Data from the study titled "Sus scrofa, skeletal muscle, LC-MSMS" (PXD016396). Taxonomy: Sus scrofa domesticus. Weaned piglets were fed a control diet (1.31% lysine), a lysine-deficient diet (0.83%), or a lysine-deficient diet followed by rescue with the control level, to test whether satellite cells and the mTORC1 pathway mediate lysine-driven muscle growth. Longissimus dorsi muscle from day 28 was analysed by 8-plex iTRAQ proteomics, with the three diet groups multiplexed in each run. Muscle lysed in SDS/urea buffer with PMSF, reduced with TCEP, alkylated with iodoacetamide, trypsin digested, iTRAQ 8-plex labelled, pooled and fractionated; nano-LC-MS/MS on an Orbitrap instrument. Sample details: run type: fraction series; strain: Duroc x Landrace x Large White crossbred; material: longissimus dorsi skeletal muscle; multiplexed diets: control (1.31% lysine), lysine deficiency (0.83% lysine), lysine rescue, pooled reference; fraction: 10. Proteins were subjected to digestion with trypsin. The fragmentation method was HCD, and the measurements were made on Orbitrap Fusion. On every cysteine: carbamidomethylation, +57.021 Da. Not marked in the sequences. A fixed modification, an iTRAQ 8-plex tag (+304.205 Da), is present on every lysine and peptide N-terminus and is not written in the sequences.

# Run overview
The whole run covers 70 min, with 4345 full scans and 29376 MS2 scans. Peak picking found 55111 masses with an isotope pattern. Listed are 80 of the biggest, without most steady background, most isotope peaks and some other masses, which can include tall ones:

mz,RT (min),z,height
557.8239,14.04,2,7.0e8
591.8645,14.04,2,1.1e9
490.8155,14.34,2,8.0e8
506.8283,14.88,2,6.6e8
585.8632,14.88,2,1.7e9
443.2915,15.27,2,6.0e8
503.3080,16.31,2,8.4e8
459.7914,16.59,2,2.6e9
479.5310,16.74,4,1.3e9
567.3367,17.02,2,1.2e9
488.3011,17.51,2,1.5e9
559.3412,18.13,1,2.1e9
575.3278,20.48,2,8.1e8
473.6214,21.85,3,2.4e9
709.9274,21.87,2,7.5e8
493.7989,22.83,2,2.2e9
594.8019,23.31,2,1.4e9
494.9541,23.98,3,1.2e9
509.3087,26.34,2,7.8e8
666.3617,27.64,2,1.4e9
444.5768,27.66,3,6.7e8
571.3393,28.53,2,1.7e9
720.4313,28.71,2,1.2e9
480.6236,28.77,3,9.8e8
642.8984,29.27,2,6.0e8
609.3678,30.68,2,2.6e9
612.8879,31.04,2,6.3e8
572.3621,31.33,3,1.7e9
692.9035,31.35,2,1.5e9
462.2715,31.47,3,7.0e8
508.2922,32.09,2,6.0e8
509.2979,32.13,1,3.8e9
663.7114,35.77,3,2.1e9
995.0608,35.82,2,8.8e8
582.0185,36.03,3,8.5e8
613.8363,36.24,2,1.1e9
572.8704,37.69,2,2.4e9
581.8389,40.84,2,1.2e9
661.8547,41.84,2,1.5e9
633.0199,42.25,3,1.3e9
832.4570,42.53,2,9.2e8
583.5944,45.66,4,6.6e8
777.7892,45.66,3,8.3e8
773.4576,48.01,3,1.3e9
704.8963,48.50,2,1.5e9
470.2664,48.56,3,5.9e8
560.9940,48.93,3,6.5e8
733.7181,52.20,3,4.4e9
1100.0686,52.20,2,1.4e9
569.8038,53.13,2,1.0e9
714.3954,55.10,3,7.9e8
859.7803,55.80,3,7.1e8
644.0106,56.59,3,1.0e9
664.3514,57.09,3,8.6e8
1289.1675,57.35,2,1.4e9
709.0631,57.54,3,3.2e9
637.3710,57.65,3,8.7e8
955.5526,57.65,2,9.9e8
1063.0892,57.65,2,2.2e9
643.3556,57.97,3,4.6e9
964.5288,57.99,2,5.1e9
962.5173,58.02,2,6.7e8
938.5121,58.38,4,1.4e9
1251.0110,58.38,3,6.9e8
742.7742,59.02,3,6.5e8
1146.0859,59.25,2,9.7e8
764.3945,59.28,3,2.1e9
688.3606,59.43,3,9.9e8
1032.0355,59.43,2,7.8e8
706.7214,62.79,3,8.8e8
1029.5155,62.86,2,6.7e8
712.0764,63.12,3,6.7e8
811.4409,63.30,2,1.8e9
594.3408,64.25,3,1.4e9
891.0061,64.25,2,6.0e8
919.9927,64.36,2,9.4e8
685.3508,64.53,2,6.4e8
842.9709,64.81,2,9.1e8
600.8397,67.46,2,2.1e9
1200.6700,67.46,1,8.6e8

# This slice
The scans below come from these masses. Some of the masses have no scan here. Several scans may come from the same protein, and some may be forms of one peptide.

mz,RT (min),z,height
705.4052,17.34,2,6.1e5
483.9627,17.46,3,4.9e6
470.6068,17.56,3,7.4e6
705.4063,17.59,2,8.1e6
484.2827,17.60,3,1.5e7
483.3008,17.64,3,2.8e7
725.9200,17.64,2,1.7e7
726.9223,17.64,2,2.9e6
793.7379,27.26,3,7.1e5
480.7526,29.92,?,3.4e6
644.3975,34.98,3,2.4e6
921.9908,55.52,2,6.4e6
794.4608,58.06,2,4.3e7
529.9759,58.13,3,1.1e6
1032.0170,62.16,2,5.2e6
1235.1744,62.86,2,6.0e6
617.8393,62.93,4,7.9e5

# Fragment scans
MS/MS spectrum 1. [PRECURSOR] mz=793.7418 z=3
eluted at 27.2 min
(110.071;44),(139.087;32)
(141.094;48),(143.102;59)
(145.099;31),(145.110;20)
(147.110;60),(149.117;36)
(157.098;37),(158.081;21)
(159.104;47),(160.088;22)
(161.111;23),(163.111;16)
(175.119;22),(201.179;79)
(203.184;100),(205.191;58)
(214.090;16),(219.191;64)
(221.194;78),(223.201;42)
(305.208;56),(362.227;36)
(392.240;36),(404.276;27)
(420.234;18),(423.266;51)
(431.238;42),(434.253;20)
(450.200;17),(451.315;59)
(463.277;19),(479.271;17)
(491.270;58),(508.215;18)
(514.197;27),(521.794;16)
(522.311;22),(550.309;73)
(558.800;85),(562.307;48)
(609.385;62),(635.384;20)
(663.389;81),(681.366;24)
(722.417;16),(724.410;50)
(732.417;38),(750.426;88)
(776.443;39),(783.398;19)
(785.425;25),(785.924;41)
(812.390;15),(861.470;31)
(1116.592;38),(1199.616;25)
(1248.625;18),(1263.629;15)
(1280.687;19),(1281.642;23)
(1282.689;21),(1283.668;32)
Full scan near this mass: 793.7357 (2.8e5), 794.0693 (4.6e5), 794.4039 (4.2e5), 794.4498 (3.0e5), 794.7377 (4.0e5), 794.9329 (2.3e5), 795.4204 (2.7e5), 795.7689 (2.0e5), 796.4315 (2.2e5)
Call: SSAISPM(ox)GPDPSAHN(deam)GTK
Confidence: 65%
Lower-ranked matches: SSAISP(ox)MGPDPSAHN(deam)GTK 20%; SSAISPMGP(ox)DPSAHN(deam)GTK 15%
The peaks do not settle the modification site.
From: Nascent polypeptide associated complex subunit alpha (A0A8D2C507)
Annotation (best match):
451.32: y1
609.39: y3
724.41: y4
861.47: y5
431.24: y5(2+)
1116.59: y8
558.80: y8(2+)
392.24: b1
479.27: b2
550.31: b3
663.39: b4
750.43: b5
1263.63: b10
732.42: b5-18
1199.62: b10-64
522.31: a3
508.22: int(PSAHN(deam))
514.20: int(PM(ox)GPD)
110.07: imm. H
305.21: tag ion

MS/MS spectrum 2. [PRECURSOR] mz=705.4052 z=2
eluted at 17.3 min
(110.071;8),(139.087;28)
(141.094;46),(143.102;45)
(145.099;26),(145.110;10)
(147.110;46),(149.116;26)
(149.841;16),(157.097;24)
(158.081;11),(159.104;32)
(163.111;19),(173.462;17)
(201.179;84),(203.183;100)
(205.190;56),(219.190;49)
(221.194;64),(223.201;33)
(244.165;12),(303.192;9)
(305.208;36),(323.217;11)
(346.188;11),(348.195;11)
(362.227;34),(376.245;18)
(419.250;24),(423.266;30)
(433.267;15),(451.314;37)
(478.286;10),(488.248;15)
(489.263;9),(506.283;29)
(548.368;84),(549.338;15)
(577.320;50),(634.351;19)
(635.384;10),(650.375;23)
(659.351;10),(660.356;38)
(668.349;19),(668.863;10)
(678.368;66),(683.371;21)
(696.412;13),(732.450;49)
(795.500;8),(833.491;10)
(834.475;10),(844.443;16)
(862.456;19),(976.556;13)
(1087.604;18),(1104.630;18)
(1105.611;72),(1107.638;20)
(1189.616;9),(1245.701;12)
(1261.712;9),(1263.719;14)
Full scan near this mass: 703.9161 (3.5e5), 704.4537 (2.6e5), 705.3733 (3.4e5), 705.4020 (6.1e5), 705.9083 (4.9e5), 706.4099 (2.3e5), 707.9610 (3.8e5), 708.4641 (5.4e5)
Call: GGSATPSPK
Confidence: 99%
From: Nascent polypeptide associated complex subunit alpha (A0A8D2C507)
Annotation:
451.31: y1
548.37: y2
732.45: y4
833.49: y5
362.23: b1
419.25: b2
506.28: b3
577.32: b4
678.37: b5
862.46: b7
660.36: b5-18
844.44: b7-18
478.29: a3
650.38: a5
696.41: prec-18(2+)
305.21: tag ion

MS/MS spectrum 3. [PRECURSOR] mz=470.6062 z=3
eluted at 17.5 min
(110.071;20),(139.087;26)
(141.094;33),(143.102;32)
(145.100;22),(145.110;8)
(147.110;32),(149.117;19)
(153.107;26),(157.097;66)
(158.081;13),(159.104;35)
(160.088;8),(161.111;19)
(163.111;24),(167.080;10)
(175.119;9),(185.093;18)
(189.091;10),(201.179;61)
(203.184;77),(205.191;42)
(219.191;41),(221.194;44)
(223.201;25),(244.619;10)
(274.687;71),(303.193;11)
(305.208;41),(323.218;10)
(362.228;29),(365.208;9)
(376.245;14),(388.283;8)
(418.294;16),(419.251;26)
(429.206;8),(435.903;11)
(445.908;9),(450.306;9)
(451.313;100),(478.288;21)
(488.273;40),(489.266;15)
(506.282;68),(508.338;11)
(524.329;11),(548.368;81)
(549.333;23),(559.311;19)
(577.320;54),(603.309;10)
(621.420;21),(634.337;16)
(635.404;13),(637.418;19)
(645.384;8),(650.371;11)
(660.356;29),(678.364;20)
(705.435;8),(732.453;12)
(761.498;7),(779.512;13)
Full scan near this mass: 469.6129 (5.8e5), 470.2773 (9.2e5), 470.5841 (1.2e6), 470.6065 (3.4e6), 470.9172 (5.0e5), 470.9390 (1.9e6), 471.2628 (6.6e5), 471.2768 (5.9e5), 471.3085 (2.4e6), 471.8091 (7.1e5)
Same neutral mass as scan 2, at another charge and at about the same time. Recurring here: that scan's b1, b2, b3, b4, b5, y1, y2 and y4.
Call: GGSATPSPK
Confidence: 99%
From: Nascent polypeptide associated complex subunit alpha (A0A8D2C507)
Annotation:
451.31: y1
548.37: y2
274.69: y2(2+)
635.40: y3
732.45: y4
362.23: b1
419.25: b2
506.28: b3
577.32: b4
678.36: b5
488.27: b3-18
559.31: b4-18
660.36: b5-18
478.29: a3
650.37: a5
305.21: tag ion

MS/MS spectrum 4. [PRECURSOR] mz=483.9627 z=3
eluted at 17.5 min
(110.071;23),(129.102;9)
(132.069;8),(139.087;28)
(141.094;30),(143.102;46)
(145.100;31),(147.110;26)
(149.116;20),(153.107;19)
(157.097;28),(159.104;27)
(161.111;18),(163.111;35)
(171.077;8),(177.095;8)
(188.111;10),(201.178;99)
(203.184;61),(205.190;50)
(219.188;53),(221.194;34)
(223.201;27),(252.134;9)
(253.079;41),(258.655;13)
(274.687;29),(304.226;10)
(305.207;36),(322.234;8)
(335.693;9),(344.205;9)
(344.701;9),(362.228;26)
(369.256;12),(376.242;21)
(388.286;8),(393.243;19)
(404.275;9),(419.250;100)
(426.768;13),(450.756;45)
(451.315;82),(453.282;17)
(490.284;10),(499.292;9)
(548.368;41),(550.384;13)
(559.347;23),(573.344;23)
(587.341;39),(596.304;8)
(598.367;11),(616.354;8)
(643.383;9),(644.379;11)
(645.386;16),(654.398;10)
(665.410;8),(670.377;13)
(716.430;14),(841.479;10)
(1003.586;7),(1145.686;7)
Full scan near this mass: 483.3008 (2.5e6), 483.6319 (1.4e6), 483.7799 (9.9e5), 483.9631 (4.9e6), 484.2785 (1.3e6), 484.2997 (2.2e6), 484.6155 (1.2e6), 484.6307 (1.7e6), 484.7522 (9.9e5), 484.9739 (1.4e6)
Call: GGPVTPSPK isolated at M+2
Confidence: 98%
From: Nascent polypeptide associated complex subunit alpha (A0A8D2C507)
Annotation:
451.32: y1
548.37: y2
274.69: y2(2+)
362.23: b1
419.25: b2
716.43: b5

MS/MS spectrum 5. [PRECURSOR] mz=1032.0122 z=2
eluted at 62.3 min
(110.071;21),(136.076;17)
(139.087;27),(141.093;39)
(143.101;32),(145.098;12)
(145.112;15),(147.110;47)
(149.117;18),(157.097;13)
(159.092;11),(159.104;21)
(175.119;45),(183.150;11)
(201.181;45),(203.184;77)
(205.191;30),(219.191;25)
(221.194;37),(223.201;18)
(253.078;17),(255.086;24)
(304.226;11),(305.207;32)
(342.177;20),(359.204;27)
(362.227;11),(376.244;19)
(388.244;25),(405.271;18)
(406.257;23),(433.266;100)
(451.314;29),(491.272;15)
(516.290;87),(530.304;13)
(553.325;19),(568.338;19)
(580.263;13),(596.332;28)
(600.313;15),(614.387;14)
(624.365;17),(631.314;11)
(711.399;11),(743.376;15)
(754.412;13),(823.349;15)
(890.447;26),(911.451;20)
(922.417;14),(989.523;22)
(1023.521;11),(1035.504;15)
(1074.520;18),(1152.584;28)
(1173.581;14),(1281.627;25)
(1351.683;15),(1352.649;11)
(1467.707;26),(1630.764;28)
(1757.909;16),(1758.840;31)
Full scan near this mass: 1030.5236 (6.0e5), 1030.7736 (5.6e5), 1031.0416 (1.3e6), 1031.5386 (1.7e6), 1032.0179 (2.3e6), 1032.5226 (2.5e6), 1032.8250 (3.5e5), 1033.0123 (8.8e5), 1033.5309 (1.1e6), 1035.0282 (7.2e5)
Call: QYWEYVFQQQPSR
Confidence: 99%
From: Vitronectin (VTN, P48819)
Annotation:
175.12: y1
359.20: y3
743.38: y6
890.45: y7
989.52: y8
1152.58: y9
1281.63: y10
1467.71: y11
1630.76: y12
433.27: b1
596.33: b2
911.45: b4
1074.52: b5
1173.58: b6
342.18: y3-17
405.27: a1
568.34: a2
754.41: a3
1023.52: prec-17(2+)
136.08: imm. Y
159.09: imm. W

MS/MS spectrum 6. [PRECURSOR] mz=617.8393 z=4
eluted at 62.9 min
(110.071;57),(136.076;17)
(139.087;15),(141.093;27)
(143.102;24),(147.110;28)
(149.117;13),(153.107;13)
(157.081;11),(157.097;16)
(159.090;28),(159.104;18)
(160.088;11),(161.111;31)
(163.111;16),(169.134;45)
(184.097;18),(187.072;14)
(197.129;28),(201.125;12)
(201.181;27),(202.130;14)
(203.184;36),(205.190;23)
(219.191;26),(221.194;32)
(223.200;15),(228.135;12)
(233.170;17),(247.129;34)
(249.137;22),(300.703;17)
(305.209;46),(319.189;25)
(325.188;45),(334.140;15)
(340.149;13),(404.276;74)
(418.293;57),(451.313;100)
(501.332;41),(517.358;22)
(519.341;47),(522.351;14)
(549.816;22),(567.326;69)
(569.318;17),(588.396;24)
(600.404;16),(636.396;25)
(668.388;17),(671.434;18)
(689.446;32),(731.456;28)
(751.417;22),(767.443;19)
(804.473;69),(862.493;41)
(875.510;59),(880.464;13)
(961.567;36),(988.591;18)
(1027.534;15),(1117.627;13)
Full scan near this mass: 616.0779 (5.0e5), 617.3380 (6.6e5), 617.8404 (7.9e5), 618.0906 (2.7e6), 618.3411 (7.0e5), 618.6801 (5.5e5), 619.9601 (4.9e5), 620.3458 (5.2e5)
Call: LTVADALEPVQFEDGQK
Confidence: 99%
From: cAMP-dependent protein kinase type I-alpha regulatory subunit (PRKAR1A, P07802)
Annotation:
451.31: y1
636.40: y3
751.42: y4
880.46: y5
1027.53: y6
418.29: b1
519.34: b2
689.45: b4
804.47: b5
875.51: b6
988.59: b7
1117.63: b8
501.33: b2-18
600.40: b3-18
671.43: b4-18
325.19: int(PVQ)
305.21: tag ion

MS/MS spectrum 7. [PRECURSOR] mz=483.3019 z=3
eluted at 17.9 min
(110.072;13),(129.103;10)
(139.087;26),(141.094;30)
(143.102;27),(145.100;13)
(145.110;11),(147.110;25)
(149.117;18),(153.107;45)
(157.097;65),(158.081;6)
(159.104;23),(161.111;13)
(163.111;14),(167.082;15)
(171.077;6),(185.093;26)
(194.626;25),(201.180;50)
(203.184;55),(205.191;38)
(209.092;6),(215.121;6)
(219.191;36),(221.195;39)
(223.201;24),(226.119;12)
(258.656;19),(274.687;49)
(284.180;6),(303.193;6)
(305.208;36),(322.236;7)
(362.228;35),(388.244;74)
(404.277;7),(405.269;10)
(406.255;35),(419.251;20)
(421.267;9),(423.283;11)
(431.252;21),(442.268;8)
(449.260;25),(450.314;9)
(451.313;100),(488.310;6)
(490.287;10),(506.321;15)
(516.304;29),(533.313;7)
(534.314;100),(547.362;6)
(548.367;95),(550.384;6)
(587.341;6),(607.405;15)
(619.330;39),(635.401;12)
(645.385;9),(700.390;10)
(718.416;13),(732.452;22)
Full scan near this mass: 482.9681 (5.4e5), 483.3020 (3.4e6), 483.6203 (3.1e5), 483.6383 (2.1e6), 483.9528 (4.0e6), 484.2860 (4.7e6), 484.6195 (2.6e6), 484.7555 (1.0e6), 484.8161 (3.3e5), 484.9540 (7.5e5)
Call: GGPVTPSPK
Confidence: 80%
From: Nascent polypeptide associated complex subunit alpha (A0A8D2C507), if the peptide is right
Annotation:
451.31: y1
548.37: y2
274.69: y2(2+)
635.40: y3
732.45: y4
362.23: b1
419.25: b2
516.30: b3
488.31: a3
305.21: tag ion

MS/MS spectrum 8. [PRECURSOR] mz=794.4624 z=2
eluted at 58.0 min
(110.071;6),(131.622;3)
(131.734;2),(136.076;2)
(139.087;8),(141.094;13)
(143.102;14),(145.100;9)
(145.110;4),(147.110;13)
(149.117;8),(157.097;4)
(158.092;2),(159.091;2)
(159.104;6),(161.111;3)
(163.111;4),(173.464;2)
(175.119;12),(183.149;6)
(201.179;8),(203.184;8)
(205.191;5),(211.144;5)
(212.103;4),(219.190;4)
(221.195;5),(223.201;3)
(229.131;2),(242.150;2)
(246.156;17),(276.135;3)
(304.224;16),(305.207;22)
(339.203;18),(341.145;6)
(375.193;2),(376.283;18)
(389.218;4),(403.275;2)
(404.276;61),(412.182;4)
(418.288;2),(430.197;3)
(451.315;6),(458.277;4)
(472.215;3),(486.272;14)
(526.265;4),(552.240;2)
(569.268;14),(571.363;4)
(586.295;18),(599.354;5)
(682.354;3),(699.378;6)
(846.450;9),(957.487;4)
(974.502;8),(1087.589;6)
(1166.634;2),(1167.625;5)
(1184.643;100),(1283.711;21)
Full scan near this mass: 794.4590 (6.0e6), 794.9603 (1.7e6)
Call: VPLQFLPNEAR
Confidence: 99%
From: NADH dehydrogenase [ubiquinone] 1 subunit C2 (NDUFC2, A0A4X1UCN9)
Annotation:
175.12: y1
246.16: y2
586.30: y5
699.38: y6
846.45: y7
974.50: y8
1087.59: y9
1184.64: y10
158.09: y1-17
229.13: y2-17
472.22: y4-17
569.27: y5-17
682.35: y6-17
957.49: y8-17
1166.63: y10-18
1167.63: y10-17
376.28: a1
183.15: int(PL-28)
211.14: int(PL)
212.10: int(PN)
242.15: int(LQ)
276.14: int(QF)
339.20: int(PLQ)
341.15: int(PNE)
389.22: int(LQF)
412.18: int(PNEA)
486.27: int(PLQF)
599.35: int(PLQFL)

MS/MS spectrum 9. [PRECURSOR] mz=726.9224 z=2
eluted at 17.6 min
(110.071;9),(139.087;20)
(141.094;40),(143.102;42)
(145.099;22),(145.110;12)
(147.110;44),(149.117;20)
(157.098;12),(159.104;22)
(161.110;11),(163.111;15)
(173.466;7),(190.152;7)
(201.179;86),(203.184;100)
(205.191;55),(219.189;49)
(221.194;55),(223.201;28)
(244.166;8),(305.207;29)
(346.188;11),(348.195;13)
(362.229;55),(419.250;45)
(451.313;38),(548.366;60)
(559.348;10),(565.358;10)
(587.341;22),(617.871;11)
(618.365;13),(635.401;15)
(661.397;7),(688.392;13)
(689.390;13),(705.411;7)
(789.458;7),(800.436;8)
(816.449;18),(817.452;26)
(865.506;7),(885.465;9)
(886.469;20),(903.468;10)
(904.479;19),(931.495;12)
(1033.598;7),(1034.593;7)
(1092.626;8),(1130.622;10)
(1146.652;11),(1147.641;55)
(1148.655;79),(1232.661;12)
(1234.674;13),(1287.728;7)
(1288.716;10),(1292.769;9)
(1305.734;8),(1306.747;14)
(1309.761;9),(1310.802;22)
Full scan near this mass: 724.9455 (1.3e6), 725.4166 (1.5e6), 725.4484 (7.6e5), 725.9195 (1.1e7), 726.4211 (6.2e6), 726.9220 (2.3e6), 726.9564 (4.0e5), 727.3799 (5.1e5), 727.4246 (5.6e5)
Call: GGPATQSPK isolated at M+2
Confidence: 99%
From: Nascent polypeptide associated complex subunit alpha (A0A8D2C507)
Annotation:
451.31: y1
548.37: y2
635.40: y3
362.23: b1
419.25: b2
587.34: b4
688.39: b5
816.45: b6
903.47: b7
618.37: y3-17
885.47: b7-18
886.47: b7-17
559.35: a4
689.39: b5 M+1
817.45: b6 M+1
904.48: b7 M+1

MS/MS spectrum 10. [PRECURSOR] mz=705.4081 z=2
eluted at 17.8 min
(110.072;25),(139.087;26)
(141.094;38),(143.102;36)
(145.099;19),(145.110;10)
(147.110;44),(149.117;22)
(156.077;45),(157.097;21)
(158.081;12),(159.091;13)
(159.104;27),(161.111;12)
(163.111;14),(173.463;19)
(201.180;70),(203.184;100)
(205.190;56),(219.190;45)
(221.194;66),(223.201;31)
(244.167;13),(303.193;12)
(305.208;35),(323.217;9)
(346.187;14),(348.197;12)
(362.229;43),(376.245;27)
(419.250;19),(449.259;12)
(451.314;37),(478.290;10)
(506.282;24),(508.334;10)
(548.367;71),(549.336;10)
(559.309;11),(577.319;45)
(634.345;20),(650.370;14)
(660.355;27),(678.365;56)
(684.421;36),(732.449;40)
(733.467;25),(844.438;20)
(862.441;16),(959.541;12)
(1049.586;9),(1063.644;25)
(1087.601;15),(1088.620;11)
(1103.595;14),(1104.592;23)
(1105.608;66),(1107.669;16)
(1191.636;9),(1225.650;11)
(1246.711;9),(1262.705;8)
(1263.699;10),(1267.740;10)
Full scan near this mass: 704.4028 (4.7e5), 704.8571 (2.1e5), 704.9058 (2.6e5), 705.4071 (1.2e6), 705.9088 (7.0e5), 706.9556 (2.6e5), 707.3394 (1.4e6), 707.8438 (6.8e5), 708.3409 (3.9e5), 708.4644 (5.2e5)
The same neutral mass as scan 3, in a different charge state and at about the same time. The peaks in common include scan 3's b1, b2, b3, b4, b5, y1, y2 and y4.
Call: GGSATPSPK
Confidence: 99%
From: Nascent polypeptide associated complex subunit alpha (A0A8D2C507)
Annotation:
451.31: y1
548.37: y2
732.45: y4
362.23: b1
419.25: b2
506.28: b3
577.32: b4
678.37: b5
862.44: b7
559.31: b4-18
660.36: b5-18
844.44: b7-18
478.29: a3
650.37: a5
305.21: tag ion

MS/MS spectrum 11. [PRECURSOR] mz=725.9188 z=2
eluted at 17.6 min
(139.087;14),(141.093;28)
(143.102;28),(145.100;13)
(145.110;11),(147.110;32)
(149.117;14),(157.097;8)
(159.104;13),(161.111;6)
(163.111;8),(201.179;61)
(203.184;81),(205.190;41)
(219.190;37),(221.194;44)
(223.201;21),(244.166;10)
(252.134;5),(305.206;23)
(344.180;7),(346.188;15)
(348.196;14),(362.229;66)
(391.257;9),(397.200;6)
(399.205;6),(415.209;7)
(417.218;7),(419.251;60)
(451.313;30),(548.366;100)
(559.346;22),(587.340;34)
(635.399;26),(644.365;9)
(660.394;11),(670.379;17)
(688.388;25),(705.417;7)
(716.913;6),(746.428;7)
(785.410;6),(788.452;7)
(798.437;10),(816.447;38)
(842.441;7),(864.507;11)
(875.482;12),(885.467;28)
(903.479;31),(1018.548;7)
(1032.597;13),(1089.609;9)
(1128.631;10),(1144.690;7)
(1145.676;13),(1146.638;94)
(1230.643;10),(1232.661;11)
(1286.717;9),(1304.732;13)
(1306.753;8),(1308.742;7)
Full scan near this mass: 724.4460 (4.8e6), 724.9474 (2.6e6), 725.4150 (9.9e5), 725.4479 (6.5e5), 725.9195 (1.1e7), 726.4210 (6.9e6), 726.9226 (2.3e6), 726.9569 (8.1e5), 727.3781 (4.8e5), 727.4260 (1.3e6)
Call: GGPATQSPK
Confidence: 99%
From: Nascent polypeptide associated complex subunit alpha (A0A8D2C507)
Annotation:
451.31: y1
548.37: y2
635.40: y3
864.51: y5
1032.60: y7
1089.61: y8
362.23: b1
419.25: b2
587.34: b4
688.39: b5
816.45: b6
903.48: b7
746.43: y4-17
670.38: b5-18
798.44: b6-18
885.47: b7-18
391.26: a2
559.35: a4
660.39: a5
788.45: a6
875.48: a7
716.91: prec-18(2+)

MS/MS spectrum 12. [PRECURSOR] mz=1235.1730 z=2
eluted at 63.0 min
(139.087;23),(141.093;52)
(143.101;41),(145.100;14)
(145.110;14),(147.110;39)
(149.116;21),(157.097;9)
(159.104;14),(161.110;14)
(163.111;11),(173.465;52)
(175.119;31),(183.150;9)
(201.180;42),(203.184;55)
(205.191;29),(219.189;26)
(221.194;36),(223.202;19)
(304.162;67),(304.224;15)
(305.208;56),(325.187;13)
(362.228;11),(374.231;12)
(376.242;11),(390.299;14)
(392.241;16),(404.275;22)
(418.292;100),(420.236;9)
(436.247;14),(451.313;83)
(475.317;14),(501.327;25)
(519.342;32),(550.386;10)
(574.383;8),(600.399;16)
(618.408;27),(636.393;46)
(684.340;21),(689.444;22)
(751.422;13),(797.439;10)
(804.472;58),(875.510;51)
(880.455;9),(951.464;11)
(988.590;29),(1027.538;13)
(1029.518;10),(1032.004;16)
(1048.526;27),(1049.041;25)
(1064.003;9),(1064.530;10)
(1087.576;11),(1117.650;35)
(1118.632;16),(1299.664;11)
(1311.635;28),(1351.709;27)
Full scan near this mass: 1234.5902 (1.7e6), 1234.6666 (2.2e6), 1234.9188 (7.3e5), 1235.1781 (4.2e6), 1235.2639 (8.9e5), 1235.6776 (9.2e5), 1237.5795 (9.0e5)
Call: LTVADALEPVQFEDGQK isolated at M+1
Confidence: 99%
From: cAMP-dependent protein kinase type I-alpha regulatory subunit (PRKAR1A, P07802)
Annotation:
451.31: y1
636.39: y3
751.42: y4
880.46: y5
1027.54: y6
1351.71: y9
418.29: b1
519.34: b2
618.41: b3
689.44: b4
804.47: b5
875.51: b6
988.59: b7
501.33: b2-18
600.40: b3-18
390.30: a1
325.19: int(PVQ)

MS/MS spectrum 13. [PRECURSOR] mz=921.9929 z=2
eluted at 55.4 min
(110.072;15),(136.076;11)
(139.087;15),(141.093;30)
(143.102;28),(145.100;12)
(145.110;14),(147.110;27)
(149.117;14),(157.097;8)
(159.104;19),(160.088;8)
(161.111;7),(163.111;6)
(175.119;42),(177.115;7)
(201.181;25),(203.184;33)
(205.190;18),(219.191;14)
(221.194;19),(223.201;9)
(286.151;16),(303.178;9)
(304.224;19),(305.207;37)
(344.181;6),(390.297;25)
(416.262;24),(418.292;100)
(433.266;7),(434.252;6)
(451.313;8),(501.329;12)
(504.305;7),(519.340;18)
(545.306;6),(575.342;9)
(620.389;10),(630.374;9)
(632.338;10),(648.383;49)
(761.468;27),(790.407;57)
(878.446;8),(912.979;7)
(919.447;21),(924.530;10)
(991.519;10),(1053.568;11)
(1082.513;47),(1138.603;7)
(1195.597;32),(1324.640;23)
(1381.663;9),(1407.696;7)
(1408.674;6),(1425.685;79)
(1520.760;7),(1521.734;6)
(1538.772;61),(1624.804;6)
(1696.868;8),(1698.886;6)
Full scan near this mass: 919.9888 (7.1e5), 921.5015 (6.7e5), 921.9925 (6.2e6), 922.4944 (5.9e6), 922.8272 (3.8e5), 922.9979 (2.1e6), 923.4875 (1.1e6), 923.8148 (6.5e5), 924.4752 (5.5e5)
Call: ITEIYEGTSEIQR
Confidence: 99%
From: Short-chain specific acyl-CoA dehydrogenase, mitochondrial (ACADS, P79273)
Annotation:
175.12: y1
303.18: y2
416.26: y3
545.31: y4
632.34: y5
790.41: y7
919.45: y8
1082.51: y9
1195.60: y10
1324.64: y11
1425.69: y12
418.29: b1
519.34: b2
648.38: b3
761.47: b4
924.53: b5
1053.57: b6
286.15: y2-17
1408.67: y12-17
501.33: b2-18
630.37: b3-18
620.39: a3
912.98: prec-18(2+)
344.18: int(TEI)
136.08: imm. Y

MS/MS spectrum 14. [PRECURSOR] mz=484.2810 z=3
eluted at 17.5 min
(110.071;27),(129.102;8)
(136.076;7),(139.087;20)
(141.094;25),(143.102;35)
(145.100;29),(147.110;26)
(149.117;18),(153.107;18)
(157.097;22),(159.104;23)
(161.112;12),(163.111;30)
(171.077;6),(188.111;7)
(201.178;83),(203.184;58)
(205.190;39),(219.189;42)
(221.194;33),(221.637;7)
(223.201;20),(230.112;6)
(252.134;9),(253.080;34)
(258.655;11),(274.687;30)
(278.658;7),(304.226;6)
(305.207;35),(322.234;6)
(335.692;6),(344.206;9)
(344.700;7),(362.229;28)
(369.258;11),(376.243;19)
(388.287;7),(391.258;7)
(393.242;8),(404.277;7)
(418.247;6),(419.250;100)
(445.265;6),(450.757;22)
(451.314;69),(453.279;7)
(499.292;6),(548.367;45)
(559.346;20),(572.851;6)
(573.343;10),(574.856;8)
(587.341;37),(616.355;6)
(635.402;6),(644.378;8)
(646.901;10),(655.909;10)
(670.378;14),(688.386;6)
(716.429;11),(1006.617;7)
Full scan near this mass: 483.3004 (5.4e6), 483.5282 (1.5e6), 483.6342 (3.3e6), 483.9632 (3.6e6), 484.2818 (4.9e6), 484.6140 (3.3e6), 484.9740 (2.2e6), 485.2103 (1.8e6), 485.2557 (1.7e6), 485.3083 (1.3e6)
The same neutral mass as scan 11, at another charge and at about the same time. Recurring here: scan 11's b1, b2, b4, b5, y1, y2 and y3.
Call: GGPATQSPK
Confidence: 99%
From: Nascent polypeptide associated complex subunit alpha (A0A8D2C507)
Annotation:
451.31: y1
548.37: y2
274.69: y2(2+)
635.40: y3
362.23: b1
419.25: b2
587.34: b4
688.39: b5
670.38: b5-18
391.26: a2
559.35: a4

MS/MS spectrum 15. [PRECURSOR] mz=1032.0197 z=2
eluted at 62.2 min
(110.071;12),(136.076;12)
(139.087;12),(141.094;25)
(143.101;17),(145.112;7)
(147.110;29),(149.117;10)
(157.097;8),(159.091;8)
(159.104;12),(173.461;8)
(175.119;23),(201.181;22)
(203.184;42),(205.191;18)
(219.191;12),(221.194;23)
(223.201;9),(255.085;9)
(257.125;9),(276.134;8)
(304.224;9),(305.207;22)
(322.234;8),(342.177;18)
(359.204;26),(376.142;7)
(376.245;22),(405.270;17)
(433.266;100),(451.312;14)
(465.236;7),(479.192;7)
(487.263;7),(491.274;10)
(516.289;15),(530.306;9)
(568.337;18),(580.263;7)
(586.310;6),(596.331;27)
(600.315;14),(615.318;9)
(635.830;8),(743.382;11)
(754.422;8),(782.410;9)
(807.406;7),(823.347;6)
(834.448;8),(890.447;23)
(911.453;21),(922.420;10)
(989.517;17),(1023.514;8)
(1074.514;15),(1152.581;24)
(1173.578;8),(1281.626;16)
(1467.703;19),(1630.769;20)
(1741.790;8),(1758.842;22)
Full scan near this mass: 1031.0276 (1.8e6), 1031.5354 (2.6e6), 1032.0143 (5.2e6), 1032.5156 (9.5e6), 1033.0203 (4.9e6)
Same precursor as scan 5 and at about the same time. Shared peaks include scan 5's y3, y6, y7, y8, y9, y10, y11 and y12.
Call: QYWEYVFQQQPSR
Confidence: 99%
From: Vitronectin (VTN, P48819)
Annotation:
175.12: y1
359.20: y3
487.26: y4
615.32: y5
743.38: y6
890.45: y7
989.52: y8
1152.58: y9
1281.63: y10
1467.70: y11
1630.77: y12
433.27: b1
596.33: b2
782.41: b3
911.45: b4
1074.51: b5
1173.58: b6
342.18: y3-17
405.27: a1
568.34: a2
754.42: a3
1023.51: prec-17(2+)
257.13: int(QQ)
276.13: int(FQ)
479.19: int(YWE)
136.08: imm. Y
159.09: imm. W

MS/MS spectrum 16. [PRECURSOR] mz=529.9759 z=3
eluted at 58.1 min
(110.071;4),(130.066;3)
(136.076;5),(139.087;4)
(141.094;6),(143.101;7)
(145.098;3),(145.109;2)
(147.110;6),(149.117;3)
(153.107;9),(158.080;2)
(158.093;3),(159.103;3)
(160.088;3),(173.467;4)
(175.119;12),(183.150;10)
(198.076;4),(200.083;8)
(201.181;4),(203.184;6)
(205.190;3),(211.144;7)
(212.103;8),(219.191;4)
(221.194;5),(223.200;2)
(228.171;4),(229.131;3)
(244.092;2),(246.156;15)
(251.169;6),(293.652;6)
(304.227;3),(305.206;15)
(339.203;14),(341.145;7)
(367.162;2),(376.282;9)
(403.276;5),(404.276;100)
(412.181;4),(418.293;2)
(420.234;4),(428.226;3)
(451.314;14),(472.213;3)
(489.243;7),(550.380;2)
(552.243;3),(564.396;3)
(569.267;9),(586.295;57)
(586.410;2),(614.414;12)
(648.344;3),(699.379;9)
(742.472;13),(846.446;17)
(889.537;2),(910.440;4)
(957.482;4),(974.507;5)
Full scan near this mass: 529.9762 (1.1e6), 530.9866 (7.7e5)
Same neutral mass as scan 8, at another charge and at about the same time. Shared peaks include scan 8's y1, y2, y5, y6, y7 and y8.
Call: VPLQFLPNEAR
Confidence: 99%
From: NADH dehydrogenase [ubiquinone] 1 subunit C2 (NDUFC2, A0A4X1UCN9)
Annotation:
175.12: y1
246.16: y2
489.24: y4
586.30: y5
293.65: y5(2+)
699.38: y6
846.45: y7
974.51: y8
404.28: b1
614.41: b3
742.47: b4
889.54: b5
158.09: y1-17
229.13: y2-17
472.21: y4-17
569.27: y5-17
957.48: y8-17
376.28: a1
183.15: int(PL-28)
211.14: int(PL)
212.10: int(PN)
244.09: int(NE)
339.20: int(PLQ)
341.15: int(PNE)
412.18: int(PNEA)

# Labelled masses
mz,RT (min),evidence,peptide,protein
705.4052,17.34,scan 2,GGSATPSPK,Nascent polypeptide associated complex subunit alpha (A0A8D2C507)
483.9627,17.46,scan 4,GGPVTPSPK isolated at M+2,Nascent polypeptide associated complex subunit alpha (A0A8D2C507)
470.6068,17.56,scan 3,GGSATPSPK,Nascent polypeptide associated complex subunit alpha (A0A8D2C507)
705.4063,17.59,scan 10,GGSATPSPK,Nascent polypeptide associated complex subunit alpha (A0A8D2C507)
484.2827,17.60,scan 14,GGPATQSPK,Nascent polypeptide associated complex subunit alpha (A0A8D2C507)
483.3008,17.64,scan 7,GGPVTPSPK (uncertain),"Nascent polypeptide associated complex subunit alpha (A0A8D2C507), if the peptide is right"
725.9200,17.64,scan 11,GGPATQSPK,Nascent polypeptide associated complex subunit alpha (A0A8D2C507)
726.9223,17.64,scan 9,GGPATQSPK isolated at M+2,Nascent polypeptide associated complex subunit alpha (A0A8D2C507)
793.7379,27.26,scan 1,SSAISPM(ox)GPDPSAHN(deam)GTK (site uncertain),Nascent polypeptide associated complex subunit alpha (A0A8D2C507)
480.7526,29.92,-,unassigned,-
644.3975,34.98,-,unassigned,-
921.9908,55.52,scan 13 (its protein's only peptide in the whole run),ITEIYEGTSEIQR,ACADS (rests on one peptide)
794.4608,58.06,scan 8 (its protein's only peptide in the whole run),VPLQFLPNEAR,NDUFC2 (rests on one peptide)
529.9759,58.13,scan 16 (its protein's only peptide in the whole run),VPLQFLPNEAR,NDUFC2 (rests on one peptide)
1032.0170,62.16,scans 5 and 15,QYWEYVFQQQPSR,VTN
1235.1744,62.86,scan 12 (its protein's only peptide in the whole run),LTVADALEPVQFEDGQK isolated at M+1,PRKAR1A (rests on one peptide)
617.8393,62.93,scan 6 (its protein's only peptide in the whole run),LTVADALEPVQFEDGQK,PRKAR1A (rests on one peptide)

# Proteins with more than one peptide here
- Scans 1, 2, 3, 4, 9, 10, 11 and 14: 4 peptides of Nascent polypeptide associated complex subunit alpha (A0A8D2C507). These scans cover residues 1066-1074, 1138-1146, 1246-1254 and 1572-1589 of its 1953 residues. Scan 7 may belong here too.